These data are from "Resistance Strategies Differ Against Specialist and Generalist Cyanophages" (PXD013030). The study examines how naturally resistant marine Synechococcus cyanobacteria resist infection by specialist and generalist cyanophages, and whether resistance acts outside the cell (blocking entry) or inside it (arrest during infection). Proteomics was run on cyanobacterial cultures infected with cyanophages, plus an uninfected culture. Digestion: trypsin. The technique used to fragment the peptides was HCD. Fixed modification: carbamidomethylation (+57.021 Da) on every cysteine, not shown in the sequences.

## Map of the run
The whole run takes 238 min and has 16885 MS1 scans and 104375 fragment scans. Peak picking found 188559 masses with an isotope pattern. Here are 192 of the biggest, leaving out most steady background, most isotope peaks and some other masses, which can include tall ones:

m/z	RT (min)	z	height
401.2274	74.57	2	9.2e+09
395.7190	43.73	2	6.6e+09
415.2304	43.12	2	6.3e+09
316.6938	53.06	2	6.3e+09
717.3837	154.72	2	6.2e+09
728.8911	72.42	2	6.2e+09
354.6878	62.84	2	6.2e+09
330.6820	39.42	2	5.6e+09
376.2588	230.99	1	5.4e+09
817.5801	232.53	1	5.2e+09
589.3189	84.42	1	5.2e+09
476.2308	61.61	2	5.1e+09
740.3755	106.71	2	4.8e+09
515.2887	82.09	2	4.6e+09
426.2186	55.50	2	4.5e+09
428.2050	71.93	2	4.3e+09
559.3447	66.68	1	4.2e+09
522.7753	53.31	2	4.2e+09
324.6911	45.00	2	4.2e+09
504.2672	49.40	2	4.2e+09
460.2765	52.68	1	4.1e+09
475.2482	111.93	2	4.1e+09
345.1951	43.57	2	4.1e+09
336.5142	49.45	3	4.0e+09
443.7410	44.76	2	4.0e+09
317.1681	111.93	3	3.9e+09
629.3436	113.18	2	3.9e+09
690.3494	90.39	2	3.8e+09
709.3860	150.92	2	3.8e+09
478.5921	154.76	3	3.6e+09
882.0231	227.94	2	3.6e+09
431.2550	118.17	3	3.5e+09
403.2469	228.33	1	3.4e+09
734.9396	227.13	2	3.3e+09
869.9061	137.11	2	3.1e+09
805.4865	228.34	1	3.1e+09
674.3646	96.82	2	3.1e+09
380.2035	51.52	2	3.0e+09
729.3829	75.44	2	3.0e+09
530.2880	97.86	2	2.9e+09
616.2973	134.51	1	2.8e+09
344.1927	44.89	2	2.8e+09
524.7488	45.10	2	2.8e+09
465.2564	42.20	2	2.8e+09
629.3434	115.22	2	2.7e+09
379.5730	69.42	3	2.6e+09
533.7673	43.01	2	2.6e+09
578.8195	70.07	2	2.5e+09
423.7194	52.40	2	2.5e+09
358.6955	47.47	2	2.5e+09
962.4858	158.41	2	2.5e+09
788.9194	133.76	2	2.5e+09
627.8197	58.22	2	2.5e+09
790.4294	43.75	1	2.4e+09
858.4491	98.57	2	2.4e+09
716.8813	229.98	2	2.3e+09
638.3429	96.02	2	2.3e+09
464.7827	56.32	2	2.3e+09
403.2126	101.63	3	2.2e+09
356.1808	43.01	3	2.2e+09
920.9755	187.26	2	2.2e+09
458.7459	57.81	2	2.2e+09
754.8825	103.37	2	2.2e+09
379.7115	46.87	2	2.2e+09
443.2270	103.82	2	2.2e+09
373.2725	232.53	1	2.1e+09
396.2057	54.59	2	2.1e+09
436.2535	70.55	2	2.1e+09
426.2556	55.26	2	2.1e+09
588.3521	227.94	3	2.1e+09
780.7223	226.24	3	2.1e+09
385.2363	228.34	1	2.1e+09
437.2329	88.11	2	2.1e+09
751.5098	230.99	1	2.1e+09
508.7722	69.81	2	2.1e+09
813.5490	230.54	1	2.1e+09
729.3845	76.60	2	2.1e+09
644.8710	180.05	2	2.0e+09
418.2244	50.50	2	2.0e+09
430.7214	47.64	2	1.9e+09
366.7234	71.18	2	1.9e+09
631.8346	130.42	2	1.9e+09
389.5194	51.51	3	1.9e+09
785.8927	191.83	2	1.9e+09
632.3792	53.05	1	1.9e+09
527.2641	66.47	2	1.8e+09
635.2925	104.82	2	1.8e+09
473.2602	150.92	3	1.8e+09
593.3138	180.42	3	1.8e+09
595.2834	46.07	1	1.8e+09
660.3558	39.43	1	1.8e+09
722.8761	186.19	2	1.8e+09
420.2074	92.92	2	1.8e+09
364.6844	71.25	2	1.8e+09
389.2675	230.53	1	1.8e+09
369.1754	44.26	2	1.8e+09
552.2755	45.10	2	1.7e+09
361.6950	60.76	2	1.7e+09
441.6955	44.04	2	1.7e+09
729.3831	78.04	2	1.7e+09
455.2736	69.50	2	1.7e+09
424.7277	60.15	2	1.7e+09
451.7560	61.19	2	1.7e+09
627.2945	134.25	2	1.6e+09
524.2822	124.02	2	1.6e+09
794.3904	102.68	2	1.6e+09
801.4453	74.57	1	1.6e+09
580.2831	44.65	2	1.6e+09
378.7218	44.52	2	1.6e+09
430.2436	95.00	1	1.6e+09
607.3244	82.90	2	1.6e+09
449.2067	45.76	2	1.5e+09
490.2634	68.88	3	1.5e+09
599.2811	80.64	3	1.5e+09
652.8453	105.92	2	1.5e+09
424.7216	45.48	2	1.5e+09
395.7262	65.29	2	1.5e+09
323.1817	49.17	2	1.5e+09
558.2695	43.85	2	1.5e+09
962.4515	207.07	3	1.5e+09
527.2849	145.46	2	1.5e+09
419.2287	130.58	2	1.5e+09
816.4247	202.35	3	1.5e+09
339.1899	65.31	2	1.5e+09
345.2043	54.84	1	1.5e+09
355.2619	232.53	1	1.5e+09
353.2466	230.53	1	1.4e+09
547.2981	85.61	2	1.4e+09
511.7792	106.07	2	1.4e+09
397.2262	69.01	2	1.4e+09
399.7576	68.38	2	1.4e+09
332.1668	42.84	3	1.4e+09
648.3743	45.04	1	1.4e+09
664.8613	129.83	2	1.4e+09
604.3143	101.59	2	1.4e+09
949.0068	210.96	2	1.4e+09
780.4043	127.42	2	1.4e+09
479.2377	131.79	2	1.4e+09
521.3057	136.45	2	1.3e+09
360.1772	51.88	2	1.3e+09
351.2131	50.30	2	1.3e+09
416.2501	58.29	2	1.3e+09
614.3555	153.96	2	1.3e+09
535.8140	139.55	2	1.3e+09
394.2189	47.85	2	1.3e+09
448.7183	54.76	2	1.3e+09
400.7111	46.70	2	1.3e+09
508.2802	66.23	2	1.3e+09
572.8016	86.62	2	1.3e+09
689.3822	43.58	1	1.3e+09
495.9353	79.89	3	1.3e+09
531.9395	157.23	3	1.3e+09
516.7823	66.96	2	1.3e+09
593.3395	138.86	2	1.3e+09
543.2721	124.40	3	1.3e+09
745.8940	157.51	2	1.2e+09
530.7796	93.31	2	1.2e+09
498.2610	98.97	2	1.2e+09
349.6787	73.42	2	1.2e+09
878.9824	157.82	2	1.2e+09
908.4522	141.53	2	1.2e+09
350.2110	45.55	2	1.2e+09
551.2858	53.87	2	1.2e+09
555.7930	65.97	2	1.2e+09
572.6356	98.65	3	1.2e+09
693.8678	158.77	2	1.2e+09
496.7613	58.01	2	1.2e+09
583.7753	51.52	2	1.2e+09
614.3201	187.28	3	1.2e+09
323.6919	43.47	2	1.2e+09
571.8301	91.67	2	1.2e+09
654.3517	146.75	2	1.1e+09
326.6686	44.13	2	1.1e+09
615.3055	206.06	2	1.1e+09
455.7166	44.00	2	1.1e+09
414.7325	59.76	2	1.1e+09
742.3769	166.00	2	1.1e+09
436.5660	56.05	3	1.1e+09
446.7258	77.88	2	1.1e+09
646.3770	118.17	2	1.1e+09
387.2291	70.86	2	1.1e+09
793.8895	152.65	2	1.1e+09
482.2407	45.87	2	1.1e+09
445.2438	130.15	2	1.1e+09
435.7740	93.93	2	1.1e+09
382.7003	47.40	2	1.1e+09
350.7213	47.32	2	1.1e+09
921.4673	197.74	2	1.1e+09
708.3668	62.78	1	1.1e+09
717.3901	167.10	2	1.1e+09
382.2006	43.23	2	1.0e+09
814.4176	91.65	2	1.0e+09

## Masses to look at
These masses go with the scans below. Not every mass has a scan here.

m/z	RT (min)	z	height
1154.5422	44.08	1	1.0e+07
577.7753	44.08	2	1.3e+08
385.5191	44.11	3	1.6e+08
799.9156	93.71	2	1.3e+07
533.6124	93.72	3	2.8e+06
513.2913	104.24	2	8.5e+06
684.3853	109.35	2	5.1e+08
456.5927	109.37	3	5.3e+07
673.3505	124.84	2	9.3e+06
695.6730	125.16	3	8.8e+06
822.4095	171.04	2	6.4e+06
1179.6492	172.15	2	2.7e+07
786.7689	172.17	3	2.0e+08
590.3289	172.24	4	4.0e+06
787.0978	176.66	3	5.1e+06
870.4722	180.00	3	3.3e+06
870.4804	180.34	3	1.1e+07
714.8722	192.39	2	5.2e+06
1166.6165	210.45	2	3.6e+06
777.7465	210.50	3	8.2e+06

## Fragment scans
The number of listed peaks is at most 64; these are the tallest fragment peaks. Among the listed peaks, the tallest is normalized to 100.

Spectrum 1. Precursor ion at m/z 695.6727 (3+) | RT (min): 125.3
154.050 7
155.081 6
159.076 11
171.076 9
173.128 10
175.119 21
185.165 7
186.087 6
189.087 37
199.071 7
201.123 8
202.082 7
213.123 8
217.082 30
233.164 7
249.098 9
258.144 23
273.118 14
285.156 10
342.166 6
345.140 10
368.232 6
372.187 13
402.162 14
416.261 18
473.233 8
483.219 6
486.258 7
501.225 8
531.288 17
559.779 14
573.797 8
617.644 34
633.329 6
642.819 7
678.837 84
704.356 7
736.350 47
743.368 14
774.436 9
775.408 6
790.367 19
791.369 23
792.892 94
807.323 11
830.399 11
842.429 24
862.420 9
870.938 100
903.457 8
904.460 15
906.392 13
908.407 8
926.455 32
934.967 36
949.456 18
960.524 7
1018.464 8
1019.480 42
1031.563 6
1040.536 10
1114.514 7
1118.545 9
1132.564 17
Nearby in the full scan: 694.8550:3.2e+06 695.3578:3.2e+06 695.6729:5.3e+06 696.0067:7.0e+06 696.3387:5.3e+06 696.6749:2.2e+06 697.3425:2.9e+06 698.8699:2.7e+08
Proposed peptide: SEQGVLDCRPISPDDLQR (confidence 99%)
Fragment matches: 173.13 IS-CO internal, 175.12 y1, 186.09 QG internal, 189.09 a2, 199.07 b2-H2O, 201.12 IS internal, 217.08 b2, 285.16 QGV internal, 345.14 b3, 372.19 y6 2+, 402.16 b4, 416.26 y3, 473.23 a5, 483.22 b5-H2O, 501.23 b5, 531.29 y4, 678.84 y11 2+, 736.35 y12 2+, 743.37 y6, 792.89 y13 2+, 830.40 y7, 842.43 y14 2+, 862.42 y15-NH3 2+, 870.94 y15 2+, 926.46 y8-NH3, 934.97 y16 2+, 1040.54 y9
Likely interfering peptide: SAVIDLGDAGDVTR [z=2] - 159.08 b2, 258.14 b3, 486.26 b5, 790.37 y8, 903.46 y9

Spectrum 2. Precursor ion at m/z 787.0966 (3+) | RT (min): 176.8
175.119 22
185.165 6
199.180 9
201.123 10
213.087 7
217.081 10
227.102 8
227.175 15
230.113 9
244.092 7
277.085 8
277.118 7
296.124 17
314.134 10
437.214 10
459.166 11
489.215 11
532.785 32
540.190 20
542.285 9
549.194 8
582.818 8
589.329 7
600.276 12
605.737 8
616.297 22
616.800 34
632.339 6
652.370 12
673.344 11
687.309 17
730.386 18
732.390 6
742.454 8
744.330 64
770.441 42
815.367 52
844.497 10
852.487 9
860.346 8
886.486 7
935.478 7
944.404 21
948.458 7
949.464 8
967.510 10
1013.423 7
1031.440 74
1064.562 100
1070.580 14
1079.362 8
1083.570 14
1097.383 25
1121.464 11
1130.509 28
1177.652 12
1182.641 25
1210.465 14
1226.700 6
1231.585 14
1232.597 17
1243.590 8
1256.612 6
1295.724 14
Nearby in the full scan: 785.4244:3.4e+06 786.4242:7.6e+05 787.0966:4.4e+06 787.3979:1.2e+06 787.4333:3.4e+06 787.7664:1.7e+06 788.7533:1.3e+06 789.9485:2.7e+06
Proposed peptide: KLTQAEVPQ[Deamidated]SVLPDTVFTASVK (confidence 85%)
Fragment matches: 296.12 PQ[Deamidated]S-H2O internal, 314.13 PQ[Deamidated]S internal, 532.79 y10 2+, 542.29 b10 2+, 582.82 b11-H2O 2+, 589.33 y11 2+, 652.37 y6, 770.44 b7, 852.49 y8, 967.51 y9, 1064.56 y10, 1083.57 b10, 1177.65 y11, 1182.64 b11, 1295.72 b12

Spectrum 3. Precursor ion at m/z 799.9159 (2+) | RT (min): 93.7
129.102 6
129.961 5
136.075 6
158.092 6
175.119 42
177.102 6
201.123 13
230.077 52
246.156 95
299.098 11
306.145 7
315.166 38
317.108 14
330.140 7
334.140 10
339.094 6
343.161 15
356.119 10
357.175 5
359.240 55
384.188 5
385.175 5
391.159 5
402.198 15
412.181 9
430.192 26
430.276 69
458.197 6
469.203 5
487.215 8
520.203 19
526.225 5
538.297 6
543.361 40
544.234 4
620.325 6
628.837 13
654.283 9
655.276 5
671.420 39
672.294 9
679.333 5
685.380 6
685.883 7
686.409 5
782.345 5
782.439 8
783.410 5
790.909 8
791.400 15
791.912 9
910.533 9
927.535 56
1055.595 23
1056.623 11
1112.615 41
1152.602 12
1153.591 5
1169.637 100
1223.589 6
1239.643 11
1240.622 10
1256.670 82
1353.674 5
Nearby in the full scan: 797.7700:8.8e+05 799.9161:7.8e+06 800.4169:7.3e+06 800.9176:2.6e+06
Proposed peptide: GGDLSGGQQQQLAIAR (confidence 99%)
Fragment matches: 158.09 y1-NH3, 175.12 y1, 201.12 LS internal, 230.08 b3, 246.16 y2, 315.17 a4, 330.14 SGGQ internal, 343.16 b4, 359.24 y3, 402.20 a5, 412.18 b5-H2O, 430.19 b5, 430.28 y4, 469.20 b6-H2O, 487.22 b6, 526.23 b7-H2O, 543.36 y5, 544.23 b7, 620.33 y12-NH3 2+, 628.84 y12 2+, 654.28 b8-H2O, 671.42 y6, 672.29 b8, 685.38 y13 2+, 685.88 y13 2+ iso1, 782.35 b9-H2O, 790.91 prec-H2O 2+, 791.40 prec-NH3 2+, 927.54 y8, 1055.60 y9, 1112.62 y10, 1152.60 y11-NH3, 1169.64 y11, 1239.64 y12-NH3, 1256.67 y12, 1353.67 b14

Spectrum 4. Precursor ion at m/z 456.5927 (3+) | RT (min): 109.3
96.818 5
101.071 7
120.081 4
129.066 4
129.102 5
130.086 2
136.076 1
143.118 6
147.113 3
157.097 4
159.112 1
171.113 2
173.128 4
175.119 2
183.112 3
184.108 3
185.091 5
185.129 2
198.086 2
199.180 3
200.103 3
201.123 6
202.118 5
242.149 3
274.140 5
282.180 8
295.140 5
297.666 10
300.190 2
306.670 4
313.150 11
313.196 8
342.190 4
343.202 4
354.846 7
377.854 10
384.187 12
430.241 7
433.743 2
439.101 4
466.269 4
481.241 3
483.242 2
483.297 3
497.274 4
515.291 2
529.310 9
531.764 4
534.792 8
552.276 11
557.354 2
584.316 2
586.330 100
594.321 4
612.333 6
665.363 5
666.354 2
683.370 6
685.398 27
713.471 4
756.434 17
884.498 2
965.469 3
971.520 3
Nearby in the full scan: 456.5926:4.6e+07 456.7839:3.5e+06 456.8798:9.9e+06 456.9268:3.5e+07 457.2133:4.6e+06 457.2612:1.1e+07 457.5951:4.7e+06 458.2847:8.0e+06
Proposed peptide: ISVPSQAVGVRPSA (confidence 99%)
Fragment matches: 101.07 Imm-Q, 129.10 VG-CO internal, 143.12 AV-CO internal, 157.10 VG internal, 171.11 AV internal, 173.13 a2, 183.11 b2-H2O, 185.09 PS internal, 200.10 QA internal, 201.12 b2, 274.14 y3, 282.18 b3-H2O, 295.14 PSQ-H2O internal, 300.19 b3, 313.15 PSQ internal, 313.20 GVR internal, 343.20 y7 2+, 384.19 PSQA internal, 430.24 y4, 433.74 y9-H2O 2+, 466.27 b5-H2O, 529.31 y5, 534.79 y11 2+, 586.33 y6, 594.32 b6-H2O, 612.33 b6, 665.36 b7-H2O, 683.37 b7, 685.40 y7, 756.43 y8, 884.50 y9, 971.52 y10

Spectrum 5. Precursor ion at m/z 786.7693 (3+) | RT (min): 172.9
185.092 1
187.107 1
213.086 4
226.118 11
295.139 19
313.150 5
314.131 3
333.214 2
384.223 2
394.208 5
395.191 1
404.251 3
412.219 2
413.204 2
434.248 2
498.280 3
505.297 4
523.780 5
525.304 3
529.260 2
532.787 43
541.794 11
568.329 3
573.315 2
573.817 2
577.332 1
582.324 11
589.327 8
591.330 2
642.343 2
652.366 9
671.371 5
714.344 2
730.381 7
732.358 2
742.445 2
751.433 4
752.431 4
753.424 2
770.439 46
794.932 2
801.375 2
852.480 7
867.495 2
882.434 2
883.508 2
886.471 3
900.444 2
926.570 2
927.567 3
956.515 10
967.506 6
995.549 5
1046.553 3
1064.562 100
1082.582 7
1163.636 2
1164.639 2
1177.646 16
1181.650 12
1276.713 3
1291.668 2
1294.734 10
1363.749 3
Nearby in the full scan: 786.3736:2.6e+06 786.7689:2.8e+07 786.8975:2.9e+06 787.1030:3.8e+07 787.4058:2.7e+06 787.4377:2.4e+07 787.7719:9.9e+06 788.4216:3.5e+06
Compared with scan 2, this peptide measures about 0.98 Da lighter. Recurring here: that scan's b7, y6, y8, y9, y10, y10 2+, y11 and y11 2+. Moved by the same mass, divided by the ion's charge: that scan's b10 to 1082.58, b10 2+ to 541.79, b11 to 1181.65, b12 to 1294.73.
Proposed peptide: KLTQAEVPQSVLPDTVFTASVK (confidence 99%)
Fragment matches: 185.09 PD-CO internal, 187.11 SV internal, 213.09 PD internal, 226.12 PQ internal, 295.14 PQS-H2O internal, 313.15 PQS internal, 333.21 y3, 404.25 y4, 412.22 VPQS internal, 413.20 PDTV internal, 434.25 b8 2+, 498.28 b9 2+, 505.30 y5, 523.78 y10-H2O 2+, 525.30 b5-NH3, 532.79 y10 2+, 541.79 b10 2+, 582.32 b11-H2O 2+, 589.33 y11 2+, 591.33 b11 2+, 652.37 y6, 671.37 b6, 742.45 a7, 751.43 y7, 752.43 b7-H2O, 770.44 b7, 794.93 y15 2+, 852.48 y8, 867.50 b8, 967.51 y9, 995.55 b9, 1046.55 y10-H2O, 1064.56 y10, 1082.58 b10, 1163.64 b11-H2O, 1164.64 b11-H2O iso1, 1177.65 y11, 1181.65 b11, 1276.71 y12, 1294.73 b12, 1363.75 y13

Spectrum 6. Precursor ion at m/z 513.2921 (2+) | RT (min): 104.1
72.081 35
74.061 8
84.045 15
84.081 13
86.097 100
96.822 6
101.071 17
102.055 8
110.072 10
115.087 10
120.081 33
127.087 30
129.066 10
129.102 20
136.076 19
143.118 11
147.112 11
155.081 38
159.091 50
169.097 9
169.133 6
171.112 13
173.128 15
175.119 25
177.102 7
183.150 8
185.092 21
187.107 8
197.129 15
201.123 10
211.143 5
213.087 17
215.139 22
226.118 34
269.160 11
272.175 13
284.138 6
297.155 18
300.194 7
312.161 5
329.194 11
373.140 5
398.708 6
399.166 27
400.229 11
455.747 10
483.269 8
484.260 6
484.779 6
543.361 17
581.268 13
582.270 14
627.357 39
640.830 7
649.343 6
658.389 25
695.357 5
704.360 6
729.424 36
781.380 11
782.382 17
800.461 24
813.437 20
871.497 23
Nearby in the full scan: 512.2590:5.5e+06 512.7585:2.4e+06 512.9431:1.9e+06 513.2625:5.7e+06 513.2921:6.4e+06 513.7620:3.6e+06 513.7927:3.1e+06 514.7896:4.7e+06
Proposed peptide: GPAAADALLAR (confidence 99%)
Fragment matches: 86.10 Imm-L/I, 127.09 a2, 155.08 b2, 175.12 y1, 226.12 b3, 269.16 a4, 297.16 b4, 484.78 y10 2+, 543.36 y5, 658.39 y6, 729.42 y7, 800.46 y8, 871.50 y9

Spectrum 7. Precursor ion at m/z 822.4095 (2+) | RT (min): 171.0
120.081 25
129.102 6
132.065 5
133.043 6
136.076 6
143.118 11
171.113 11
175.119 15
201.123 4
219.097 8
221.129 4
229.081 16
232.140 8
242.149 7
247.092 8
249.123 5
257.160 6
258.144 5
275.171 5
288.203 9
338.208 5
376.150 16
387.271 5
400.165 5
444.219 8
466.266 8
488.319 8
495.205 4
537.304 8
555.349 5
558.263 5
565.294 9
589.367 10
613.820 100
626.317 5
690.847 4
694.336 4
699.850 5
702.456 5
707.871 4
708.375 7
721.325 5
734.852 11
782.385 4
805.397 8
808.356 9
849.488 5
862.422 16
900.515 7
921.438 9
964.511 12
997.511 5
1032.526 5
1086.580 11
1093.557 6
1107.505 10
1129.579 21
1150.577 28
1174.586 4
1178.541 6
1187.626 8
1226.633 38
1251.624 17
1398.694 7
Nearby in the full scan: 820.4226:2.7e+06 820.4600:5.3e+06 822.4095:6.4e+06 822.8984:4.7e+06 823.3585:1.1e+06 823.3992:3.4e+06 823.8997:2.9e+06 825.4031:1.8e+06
Proposed peptide: GLSCPPGLGPFTMGPR (confidence 90%)
Fragment matches: 120.08 Imm-F, 133.04 Imm-C(cam), 143.12 a2, 171.11 b2, 175.12 y1, 201.12 LS internal, 221.13 FT-CO internal, 249.12 FT internal, 258.14 b3, 400.17 b4-H2O, 565.29 y11 2+, 613.82 y12 2+, 782.39 b8, 805.40 y7, 862.42 y8, 1032.53 y10, 1129.58 y11, 1226.63 y12

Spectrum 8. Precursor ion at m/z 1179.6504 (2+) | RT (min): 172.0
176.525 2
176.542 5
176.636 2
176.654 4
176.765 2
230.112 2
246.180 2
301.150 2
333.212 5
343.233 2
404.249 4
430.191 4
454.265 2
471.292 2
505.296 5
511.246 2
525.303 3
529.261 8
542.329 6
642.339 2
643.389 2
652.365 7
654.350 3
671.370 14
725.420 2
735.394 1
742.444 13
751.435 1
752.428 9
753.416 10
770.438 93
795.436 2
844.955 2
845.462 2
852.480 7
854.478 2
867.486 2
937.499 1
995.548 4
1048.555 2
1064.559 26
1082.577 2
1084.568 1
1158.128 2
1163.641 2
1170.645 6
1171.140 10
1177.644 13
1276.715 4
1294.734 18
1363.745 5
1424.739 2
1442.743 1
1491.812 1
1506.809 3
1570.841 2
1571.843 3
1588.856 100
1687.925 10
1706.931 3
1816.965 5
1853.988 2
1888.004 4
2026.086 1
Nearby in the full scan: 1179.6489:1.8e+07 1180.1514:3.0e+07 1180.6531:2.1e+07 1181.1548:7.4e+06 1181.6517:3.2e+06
The same neutral mass as scan 5, at another charge. Recurring here: scan 5's y5, y6, y7, y8, y10, y11, y12 and y13.
Proposed peptide: KLTQAEVPQSVLPDTVFTASVK (confidence 99%)
Fragment matches: 230.11 TQ internal, 246.18 y2, 301.15 TQA internal, 333.21 y3, 343.23 b3, 404.25 y4, 430.19 TQAE internal, 454.27 b4-NH3, 471.29 b4, 505.30 y5, 525.30 b5-NH3, 542.33 b5, 652.37 y6, 654.35 b6-NH3, 671.37 b6, 742.44 a7, 751.44 y7, 752.43 b7-H2O, 753.42 b7-NH3, 770.44 b7, 795.44 b15-H2O 2+, 844.96 b16-H2O 2+, 845.46 b16-NH3 2+, 852.48 y8, 867.49 b8, 995.55 b9, 1048.56 b20-NH3 2+, 1064.56 y10, 1082.58 b10, 1163.64 b11-H2O, 1170.65 prec-H2O 2+, 1171.14 prec-NH3 2+, 1177.64 y11, 1276.72 y12, 1294.73 b12, 1363.75 y13, 1491.81 y14, 1506.81 b14, 1570.84 y15-H2O, 1571.84 y15-H2O iso1, 1588.86 y15, 1687.93 y16, 1706.93 b16, 1816.97 y17, 1853.99 b17, 1888.00 y18, 2026.09 b19

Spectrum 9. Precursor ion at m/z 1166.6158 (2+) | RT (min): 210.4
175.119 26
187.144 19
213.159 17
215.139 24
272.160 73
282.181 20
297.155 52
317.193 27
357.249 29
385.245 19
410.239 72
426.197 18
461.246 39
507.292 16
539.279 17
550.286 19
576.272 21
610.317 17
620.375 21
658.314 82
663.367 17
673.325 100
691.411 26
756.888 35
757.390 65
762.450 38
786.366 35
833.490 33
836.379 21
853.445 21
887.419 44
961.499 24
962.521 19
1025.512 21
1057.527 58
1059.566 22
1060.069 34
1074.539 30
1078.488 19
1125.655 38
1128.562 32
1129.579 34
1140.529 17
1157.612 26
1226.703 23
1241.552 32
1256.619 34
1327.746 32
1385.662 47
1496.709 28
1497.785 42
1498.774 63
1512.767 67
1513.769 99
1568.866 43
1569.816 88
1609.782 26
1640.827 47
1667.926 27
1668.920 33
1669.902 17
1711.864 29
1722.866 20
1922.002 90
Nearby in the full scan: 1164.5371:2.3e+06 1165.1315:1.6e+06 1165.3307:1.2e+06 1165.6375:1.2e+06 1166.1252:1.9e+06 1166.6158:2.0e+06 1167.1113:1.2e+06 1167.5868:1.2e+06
Proposed peptide: LPAQPLAAALEQAGLTGAPEDAAR as its M+1 isotope (confidence 99%)
Fragment matches: 175.12 y1, 187.14 LT-CO internal, 215.14 LT internal, 272.16 GLT internal, 282.18 b3, 297.16 PAQ internal, 317.19 y3, 410.24 b4, 507.29 b5, 620.38 b6, 658.31 y6, 691.41 b7, 762.45 b8, 786.37 y8, 833.49 b9, 887.42 y9, 961.50 y20 2+, 1057.53 y11, 1128.56 y12, 1157.61 prec-NH3 2+, 1256.62 y13, 1385.66 y14, 1640.83 y17, 1711.86 y18, 1922.00 y20

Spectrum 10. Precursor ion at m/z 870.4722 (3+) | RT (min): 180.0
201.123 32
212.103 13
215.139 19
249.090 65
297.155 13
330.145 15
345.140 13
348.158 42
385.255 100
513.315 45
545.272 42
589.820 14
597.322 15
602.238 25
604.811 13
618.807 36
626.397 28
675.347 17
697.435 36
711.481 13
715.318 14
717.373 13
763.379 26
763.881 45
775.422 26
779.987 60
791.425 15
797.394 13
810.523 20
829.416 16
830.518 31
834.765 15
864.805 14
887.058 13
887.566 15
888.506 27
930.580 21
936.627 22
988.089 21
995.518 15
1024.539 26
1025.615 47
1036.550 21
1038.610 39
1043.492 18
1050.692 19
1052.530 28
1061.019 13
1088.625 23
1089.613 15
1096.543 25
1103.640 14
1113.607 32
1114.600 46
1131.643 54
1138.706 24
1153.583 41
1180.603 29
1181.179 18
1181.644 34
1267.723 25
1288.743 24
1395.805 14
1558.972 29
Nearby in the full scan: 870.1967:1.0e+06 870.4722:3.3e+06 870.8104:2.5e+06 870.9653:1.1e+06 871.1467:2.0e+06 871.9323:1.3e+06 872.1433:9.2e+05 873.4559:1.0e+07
Proposed peptide: M[Oxidation]TVGETDSLTPAQLVNPKPLVAAIK (confidence 90%)
Fragment matches: 249.09 b2, 297.16 PAQ internal, 330.15 b3-H2O, 348.16 b3, 711.48 y7, 779.99 y15 2+, 830.52 y16 2+, 864.81 prec-NH3 3+, 887.06 y17 2+, 887.57 y17 2+ iso1, 930.58 y18 2+, 936.63 y9, 988.09 y19 2+, 1038.61 y20 2+, 1131.64 y22 2+, 1181.18 y23 2+, 1558.97 y15

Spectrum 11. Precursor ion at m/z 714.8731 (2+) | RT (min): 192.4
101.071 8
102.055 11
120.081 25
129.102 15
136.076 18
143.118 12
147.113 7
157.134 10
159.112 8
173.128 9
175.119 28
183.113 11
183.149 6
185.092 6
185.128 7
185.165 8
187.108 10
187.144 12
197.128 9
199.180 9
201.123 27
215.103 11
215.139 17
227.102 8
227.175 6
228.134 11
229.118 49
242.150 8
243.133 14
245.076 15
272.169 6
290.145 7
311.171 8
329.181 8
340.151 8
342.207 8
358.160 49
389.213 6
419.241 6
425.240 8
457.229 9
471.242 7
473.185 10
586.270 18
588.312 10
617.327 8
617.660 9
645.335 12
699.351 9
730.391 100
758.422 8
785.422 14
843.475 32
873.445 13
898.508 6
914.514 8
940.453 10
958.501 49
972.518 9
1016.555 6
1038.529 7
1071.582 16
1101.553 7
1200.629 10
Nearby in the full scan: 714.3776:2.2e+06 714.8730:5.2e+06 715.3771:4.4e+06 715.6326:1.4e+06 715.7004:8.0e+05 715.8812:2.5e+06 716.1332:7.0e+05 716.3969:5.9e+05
Proposed peptide: LDELDLPLMVDR (confidence 99%)
Fragment matches: 102.06 Imm-E, 175.12 y1, 187.11 VD-CO internal, 201.12 a2, 215.10 VD internal, 215.14 EL-CO internal, 229.12 b2, 243.13 EL internal, 245.08 DE internal, 290.15 y2, 340.15 b3-H2O, 358.16 b3, 389.21 y3, 471.24 b4, 473.19 DELD internal, 586.27 b5, 699.35 b6, 730.39 y6, 843.48 y7, 958.50 y8, 1071.58 y9, 1200.63 y10

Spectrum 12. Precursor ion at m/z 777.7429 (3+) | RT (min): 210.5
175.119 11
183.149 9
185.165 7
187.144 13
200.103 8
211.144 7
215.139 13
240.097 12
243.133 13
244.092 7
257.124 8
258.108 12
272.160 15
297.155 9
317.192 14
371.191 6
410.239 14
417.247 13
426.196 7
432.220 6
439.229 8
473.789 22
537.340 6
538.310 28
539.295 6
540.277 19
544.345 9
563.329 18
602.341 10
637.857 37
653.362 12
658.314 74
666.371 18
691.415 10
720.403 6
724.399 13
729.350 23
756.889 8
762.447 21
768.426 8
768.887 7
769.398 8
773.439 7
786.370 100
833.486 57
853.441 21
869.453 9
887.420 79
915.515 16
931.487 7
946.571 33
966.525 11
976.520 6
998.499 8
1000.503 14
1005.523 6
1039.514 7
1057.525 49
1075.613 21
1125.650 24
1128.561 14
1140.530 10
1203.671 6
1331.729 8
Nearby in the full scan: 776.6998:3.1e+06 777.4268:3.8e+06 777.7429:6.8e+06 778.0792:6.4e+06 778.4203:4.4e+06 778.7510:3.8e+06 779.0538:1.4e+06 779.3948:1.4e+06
Proposed peptide: LPAQPLAAALEQAGLTGAPEDAAR (confidence 85%)
Fragment matches: 175.12 y1, 183.15 a2, 187.14 LT-CO internal, 200.10 AQ internal, 211.14 b2, 215.14 LT internal, 240.10 EQ-H2O internal, 243.13 LE internal, 257.12 QAG internal, 258.11 EQ internal, 272.16 GLT internal, 297.16 PAQ internal, 317.19 y3, 371.19 LEQ internal, 410.24 b4, 432.22 y4, 537.34 PLAAAL internal, 658.31 y6, 691.42 b7, 729.35 y7, 762.45 b8, 786.37 y8, 833.49 b9, 887.42 y9, 946.57 b10, 1000.50 y10, 1039.51 y11-H2O, 1057.53 y11, 1075.61 b11, 1128.56 y12, 1203.67 b12, 1331.73 b14

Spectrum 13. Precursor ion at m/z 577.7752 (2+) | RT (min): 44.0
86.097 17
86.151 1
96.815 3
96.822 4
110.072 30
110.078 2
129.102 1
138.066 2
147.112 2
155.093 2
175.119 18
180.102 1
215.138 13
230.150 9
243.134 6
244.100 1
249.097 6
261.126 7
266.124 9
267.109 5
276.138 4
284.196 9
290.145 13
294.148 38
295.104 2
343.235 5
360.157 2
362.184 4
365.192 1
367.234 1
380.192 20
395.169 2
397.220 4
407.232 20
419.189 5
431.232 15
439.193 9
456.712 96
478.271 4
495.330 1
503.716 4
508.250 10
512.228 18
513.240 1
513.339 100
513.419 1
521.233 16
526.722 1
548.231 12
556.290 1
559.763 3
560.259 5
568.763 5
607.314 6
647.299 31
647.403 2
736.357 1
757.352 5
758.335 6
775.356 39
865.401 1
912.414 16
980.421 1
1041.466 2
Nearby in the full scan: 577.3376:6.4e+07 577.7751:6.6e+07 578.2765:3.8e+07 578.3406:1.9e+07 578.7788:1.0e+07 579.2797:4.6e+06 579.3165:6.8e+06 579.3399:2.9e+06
Proposed peptide: IEHQVEEDR (confidence 99%)
Fragment matches: 86.10 Imm-L/I, 110.07 Imm-H, 175.12 y1, 215.14 a2, 243.13 b2, 249.10 EH-H2O internal, 266.12 HQ internal, 267.11 EH internal, 290.15 y2, 362.18 b3-H2O, 365.19 HQV internal, 380.19 b3, 395.17 EHQ internal, 419.19 y3, 456.71 y7 2+, 508.25 b4, 512.23 y8-H2O 2+, 521.23 y8 2+, 548.23 y4, 568.76 prec-H2O 2+, 607.31 b5, 647.30 y5, 736.36 b6, 757.35 y6-H2O, 758.34 y6-NH3, 775.36 y6, 865.40 b7, 912.41 y7, 980.42 b8, 1041.47 y8

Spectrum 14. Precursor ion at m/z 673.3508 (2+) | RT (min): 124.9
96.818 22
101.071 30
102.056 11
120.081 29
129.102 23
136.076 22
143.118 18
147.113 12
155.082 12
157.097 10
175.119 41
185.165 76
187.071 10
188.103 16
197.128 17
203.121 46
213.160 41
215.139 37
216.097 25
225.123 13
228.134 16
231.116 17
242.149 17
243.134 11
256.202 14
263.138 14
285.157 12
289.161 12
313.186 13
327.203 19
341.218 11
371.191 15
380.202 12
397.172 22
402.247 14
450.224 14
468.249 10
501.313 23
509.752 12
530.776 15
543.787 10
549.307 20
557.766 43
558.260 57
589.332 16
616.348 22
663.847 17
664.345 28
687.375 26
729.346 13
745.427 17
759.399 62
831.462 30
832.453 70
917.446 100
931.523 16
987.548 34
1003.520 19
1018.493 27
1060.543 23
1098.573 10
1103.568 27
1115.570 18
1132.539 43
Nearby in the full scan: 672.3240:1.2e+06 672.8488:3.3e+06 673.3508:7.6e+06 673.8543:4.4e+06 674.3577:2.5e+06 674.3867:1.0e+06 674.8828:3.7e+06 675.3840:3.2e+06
Proposed peptide: ELGDVSK[Formyl]SDLVR (confidence 90%)
Fragment matches: 102.06 a1, 175.12 y1, 215.14 a2, 225.12 b2-H2O, 243.13 b2, 397.17 b4-H2O, 589.33 y5, 664.35 prec-H2O 2+, 745.43 y6, 832.45 y7, 931.52 y8, 1103.57 y10

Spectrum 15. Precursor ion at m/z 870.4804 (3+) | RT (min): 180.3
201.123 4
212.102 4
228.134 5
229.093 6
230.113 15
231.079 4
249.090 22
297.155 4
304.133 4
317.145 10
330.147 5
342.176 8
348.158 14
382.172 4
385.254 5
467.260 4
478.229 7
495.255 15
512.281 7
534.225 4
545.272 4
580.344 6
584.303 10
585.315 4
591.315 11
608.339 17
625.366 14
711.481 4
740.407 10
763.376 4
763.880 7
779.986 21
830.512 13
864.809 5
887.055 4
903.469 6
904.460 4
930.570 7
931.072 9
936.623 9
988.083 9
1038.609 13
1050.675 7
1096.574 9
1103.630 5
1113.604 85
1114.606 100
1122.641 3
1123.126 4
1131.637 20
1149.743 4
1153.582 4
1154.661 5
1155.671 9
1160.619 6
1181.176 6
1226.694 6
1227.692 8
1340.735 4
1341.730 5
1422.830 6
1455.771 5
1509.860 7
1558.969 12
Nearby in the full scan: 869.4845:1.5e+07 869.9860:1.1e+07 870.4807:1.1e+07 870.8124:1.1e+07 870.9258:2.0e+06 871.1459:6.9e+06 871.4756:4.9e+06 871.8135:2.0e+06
The same precursor as scan 10 and at about the same time. Shared peaks include that scan's y15 2+, y16 2+, y17 2+, y18 2+, y19 2+, y20 2+, y22 2+ and y23 2+.
Proposed peptide: M[Oxidation]TVGETDSLTPAQLVNPKPLVAAIK (confidence 99%)
Fragment matches: 231.08 b2-H2O, 249.09 b2, 297.16 PAQ internal, 330.15 b3-H2O, 348.16 b3, 534.23 b5, 711.48 y7, 779.99 y15 2+, 830.51 y16 2+, 864.81 prec-NH3 3+, 887.06 y17 2+, 930.57 y18 2+, 931.07 y18 2+ iso1, 936.62 y9, 988.08 y19 2+, 1038.61 y20 2+, 1050.68 y10, 1122.64 y22-H2O 2+, 1123.13 y22-NH3 2+, 1131.64 y22 2+, 1149.74 y11, 1181.18 y23 2+, 1558.97 y15

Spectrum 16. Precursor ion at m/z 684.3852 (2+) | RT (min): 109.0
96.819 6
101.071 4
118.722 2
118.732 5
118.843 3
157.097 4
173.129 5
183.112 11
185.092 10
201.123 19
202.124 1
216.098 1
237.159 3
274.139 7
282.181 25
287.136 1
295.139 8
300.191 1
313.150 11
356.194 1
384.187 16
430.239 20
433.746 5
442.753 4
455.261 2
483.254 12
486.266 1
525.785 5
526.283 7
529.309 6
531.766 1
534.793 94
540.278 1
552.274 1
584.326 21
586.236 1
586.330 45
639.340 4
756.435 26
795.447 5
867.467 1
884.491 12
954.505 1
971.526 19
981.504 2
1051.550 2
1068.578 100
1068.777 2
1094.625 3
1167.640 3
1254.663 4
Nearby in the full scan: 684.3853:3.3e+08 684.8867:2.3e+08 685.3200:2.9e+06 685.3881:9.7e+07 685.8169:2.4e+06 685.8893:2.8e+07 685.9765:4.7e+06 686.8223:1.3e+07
Same neutral mass as scan 4, in a different charge state and at about the same time. Shared peaks include that scan's y3, y4, y5, y6, y8, y9, y10 and y11 2+.
Proposed peptide: ISVPSQAVGVRPSA (confidence 99%)
Fragment matches: 101.07 Imm-Q, 157.10 VG internal, 173.13 a2, 183.11 b2-H2O, 185.09 PS internal, 201.12 b2, 216.10 SQ internal, 274.14 y3, 282.18 b3-H2O, 287.14 SQA internal, 295.14 PSQ-H2O internal, 300.19 b3, 313.15 PSQ internal, 356.19 QAVG internal, 384.19 PSQA internal, 430.24 y4, 433.75 y9-H2O 2+, 442.75 y9 2+, 483.25 PSQAV internal, 486.27 y10 2+, 525.79 y11-H2O 2+, 526.28 y11-NH3 2+, 529.31 y5, 534.79 y11 2+, 540.28 PSQAVG internal, 584.33 y12 2+, 586.33 y6, 756.44 y8, 867.47 y9-NH3, 884.49 y9, 954.51 y10-NH3, 971.53 y10, 1051.55 y11-NH3, 1068.58 y11, 1094.63 b11, 1167.64 y12

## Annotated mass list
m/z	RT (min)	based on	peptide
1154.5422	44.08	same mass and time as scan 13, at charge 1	IEHQVEEDR
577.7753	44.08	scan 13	IEHQVEEDR
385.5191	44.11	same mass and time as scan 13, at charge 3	IEHQVEEDR
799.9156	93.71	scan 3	GGDLSGGQQQQLAIAR
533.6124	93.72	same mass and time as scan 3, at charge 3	GGDLSGGQQQQLAIAR
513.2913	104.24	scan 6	GPAAADALLAR
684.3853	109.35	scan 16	ISVPSQAVGVRPSA
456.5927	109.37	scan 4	ISVPSQAVGVRPSA
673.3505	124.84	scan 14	ELGDVSK[Formyl]SDLVR
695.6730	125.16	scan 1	SEQGVLDCRPISPDDLQR
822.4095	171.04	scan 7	GLSCPPGLGPFTMGPR
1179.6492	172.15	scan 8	KLTQAEVPQSVLPDTVFTASVK
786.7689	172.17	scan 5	KLTQAEVPQSVLPDTVFTASVK
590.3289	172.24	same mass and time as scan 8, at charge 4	KLTQAEVPQSVLPDTVFTASVK
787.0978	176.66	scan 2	KLTQAEVPQ[Deamidated]SVLPDTVFTASVK
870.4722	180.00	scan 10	M[Oxidation]TVGETDSLTPAQLVNPKPLVAAIK
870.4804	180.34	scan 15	M[Oxidation]TVGETDSLTPAQLVNPKPLVAAIK
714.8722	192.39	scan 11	LDELDLPLMVDR
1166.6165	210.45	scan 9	LPAQPLAAALEQAGLTGAPEDAAR as its M+1 isotope
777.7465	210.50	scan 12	LPAQPLAAALEQAGLTGAPEDAAR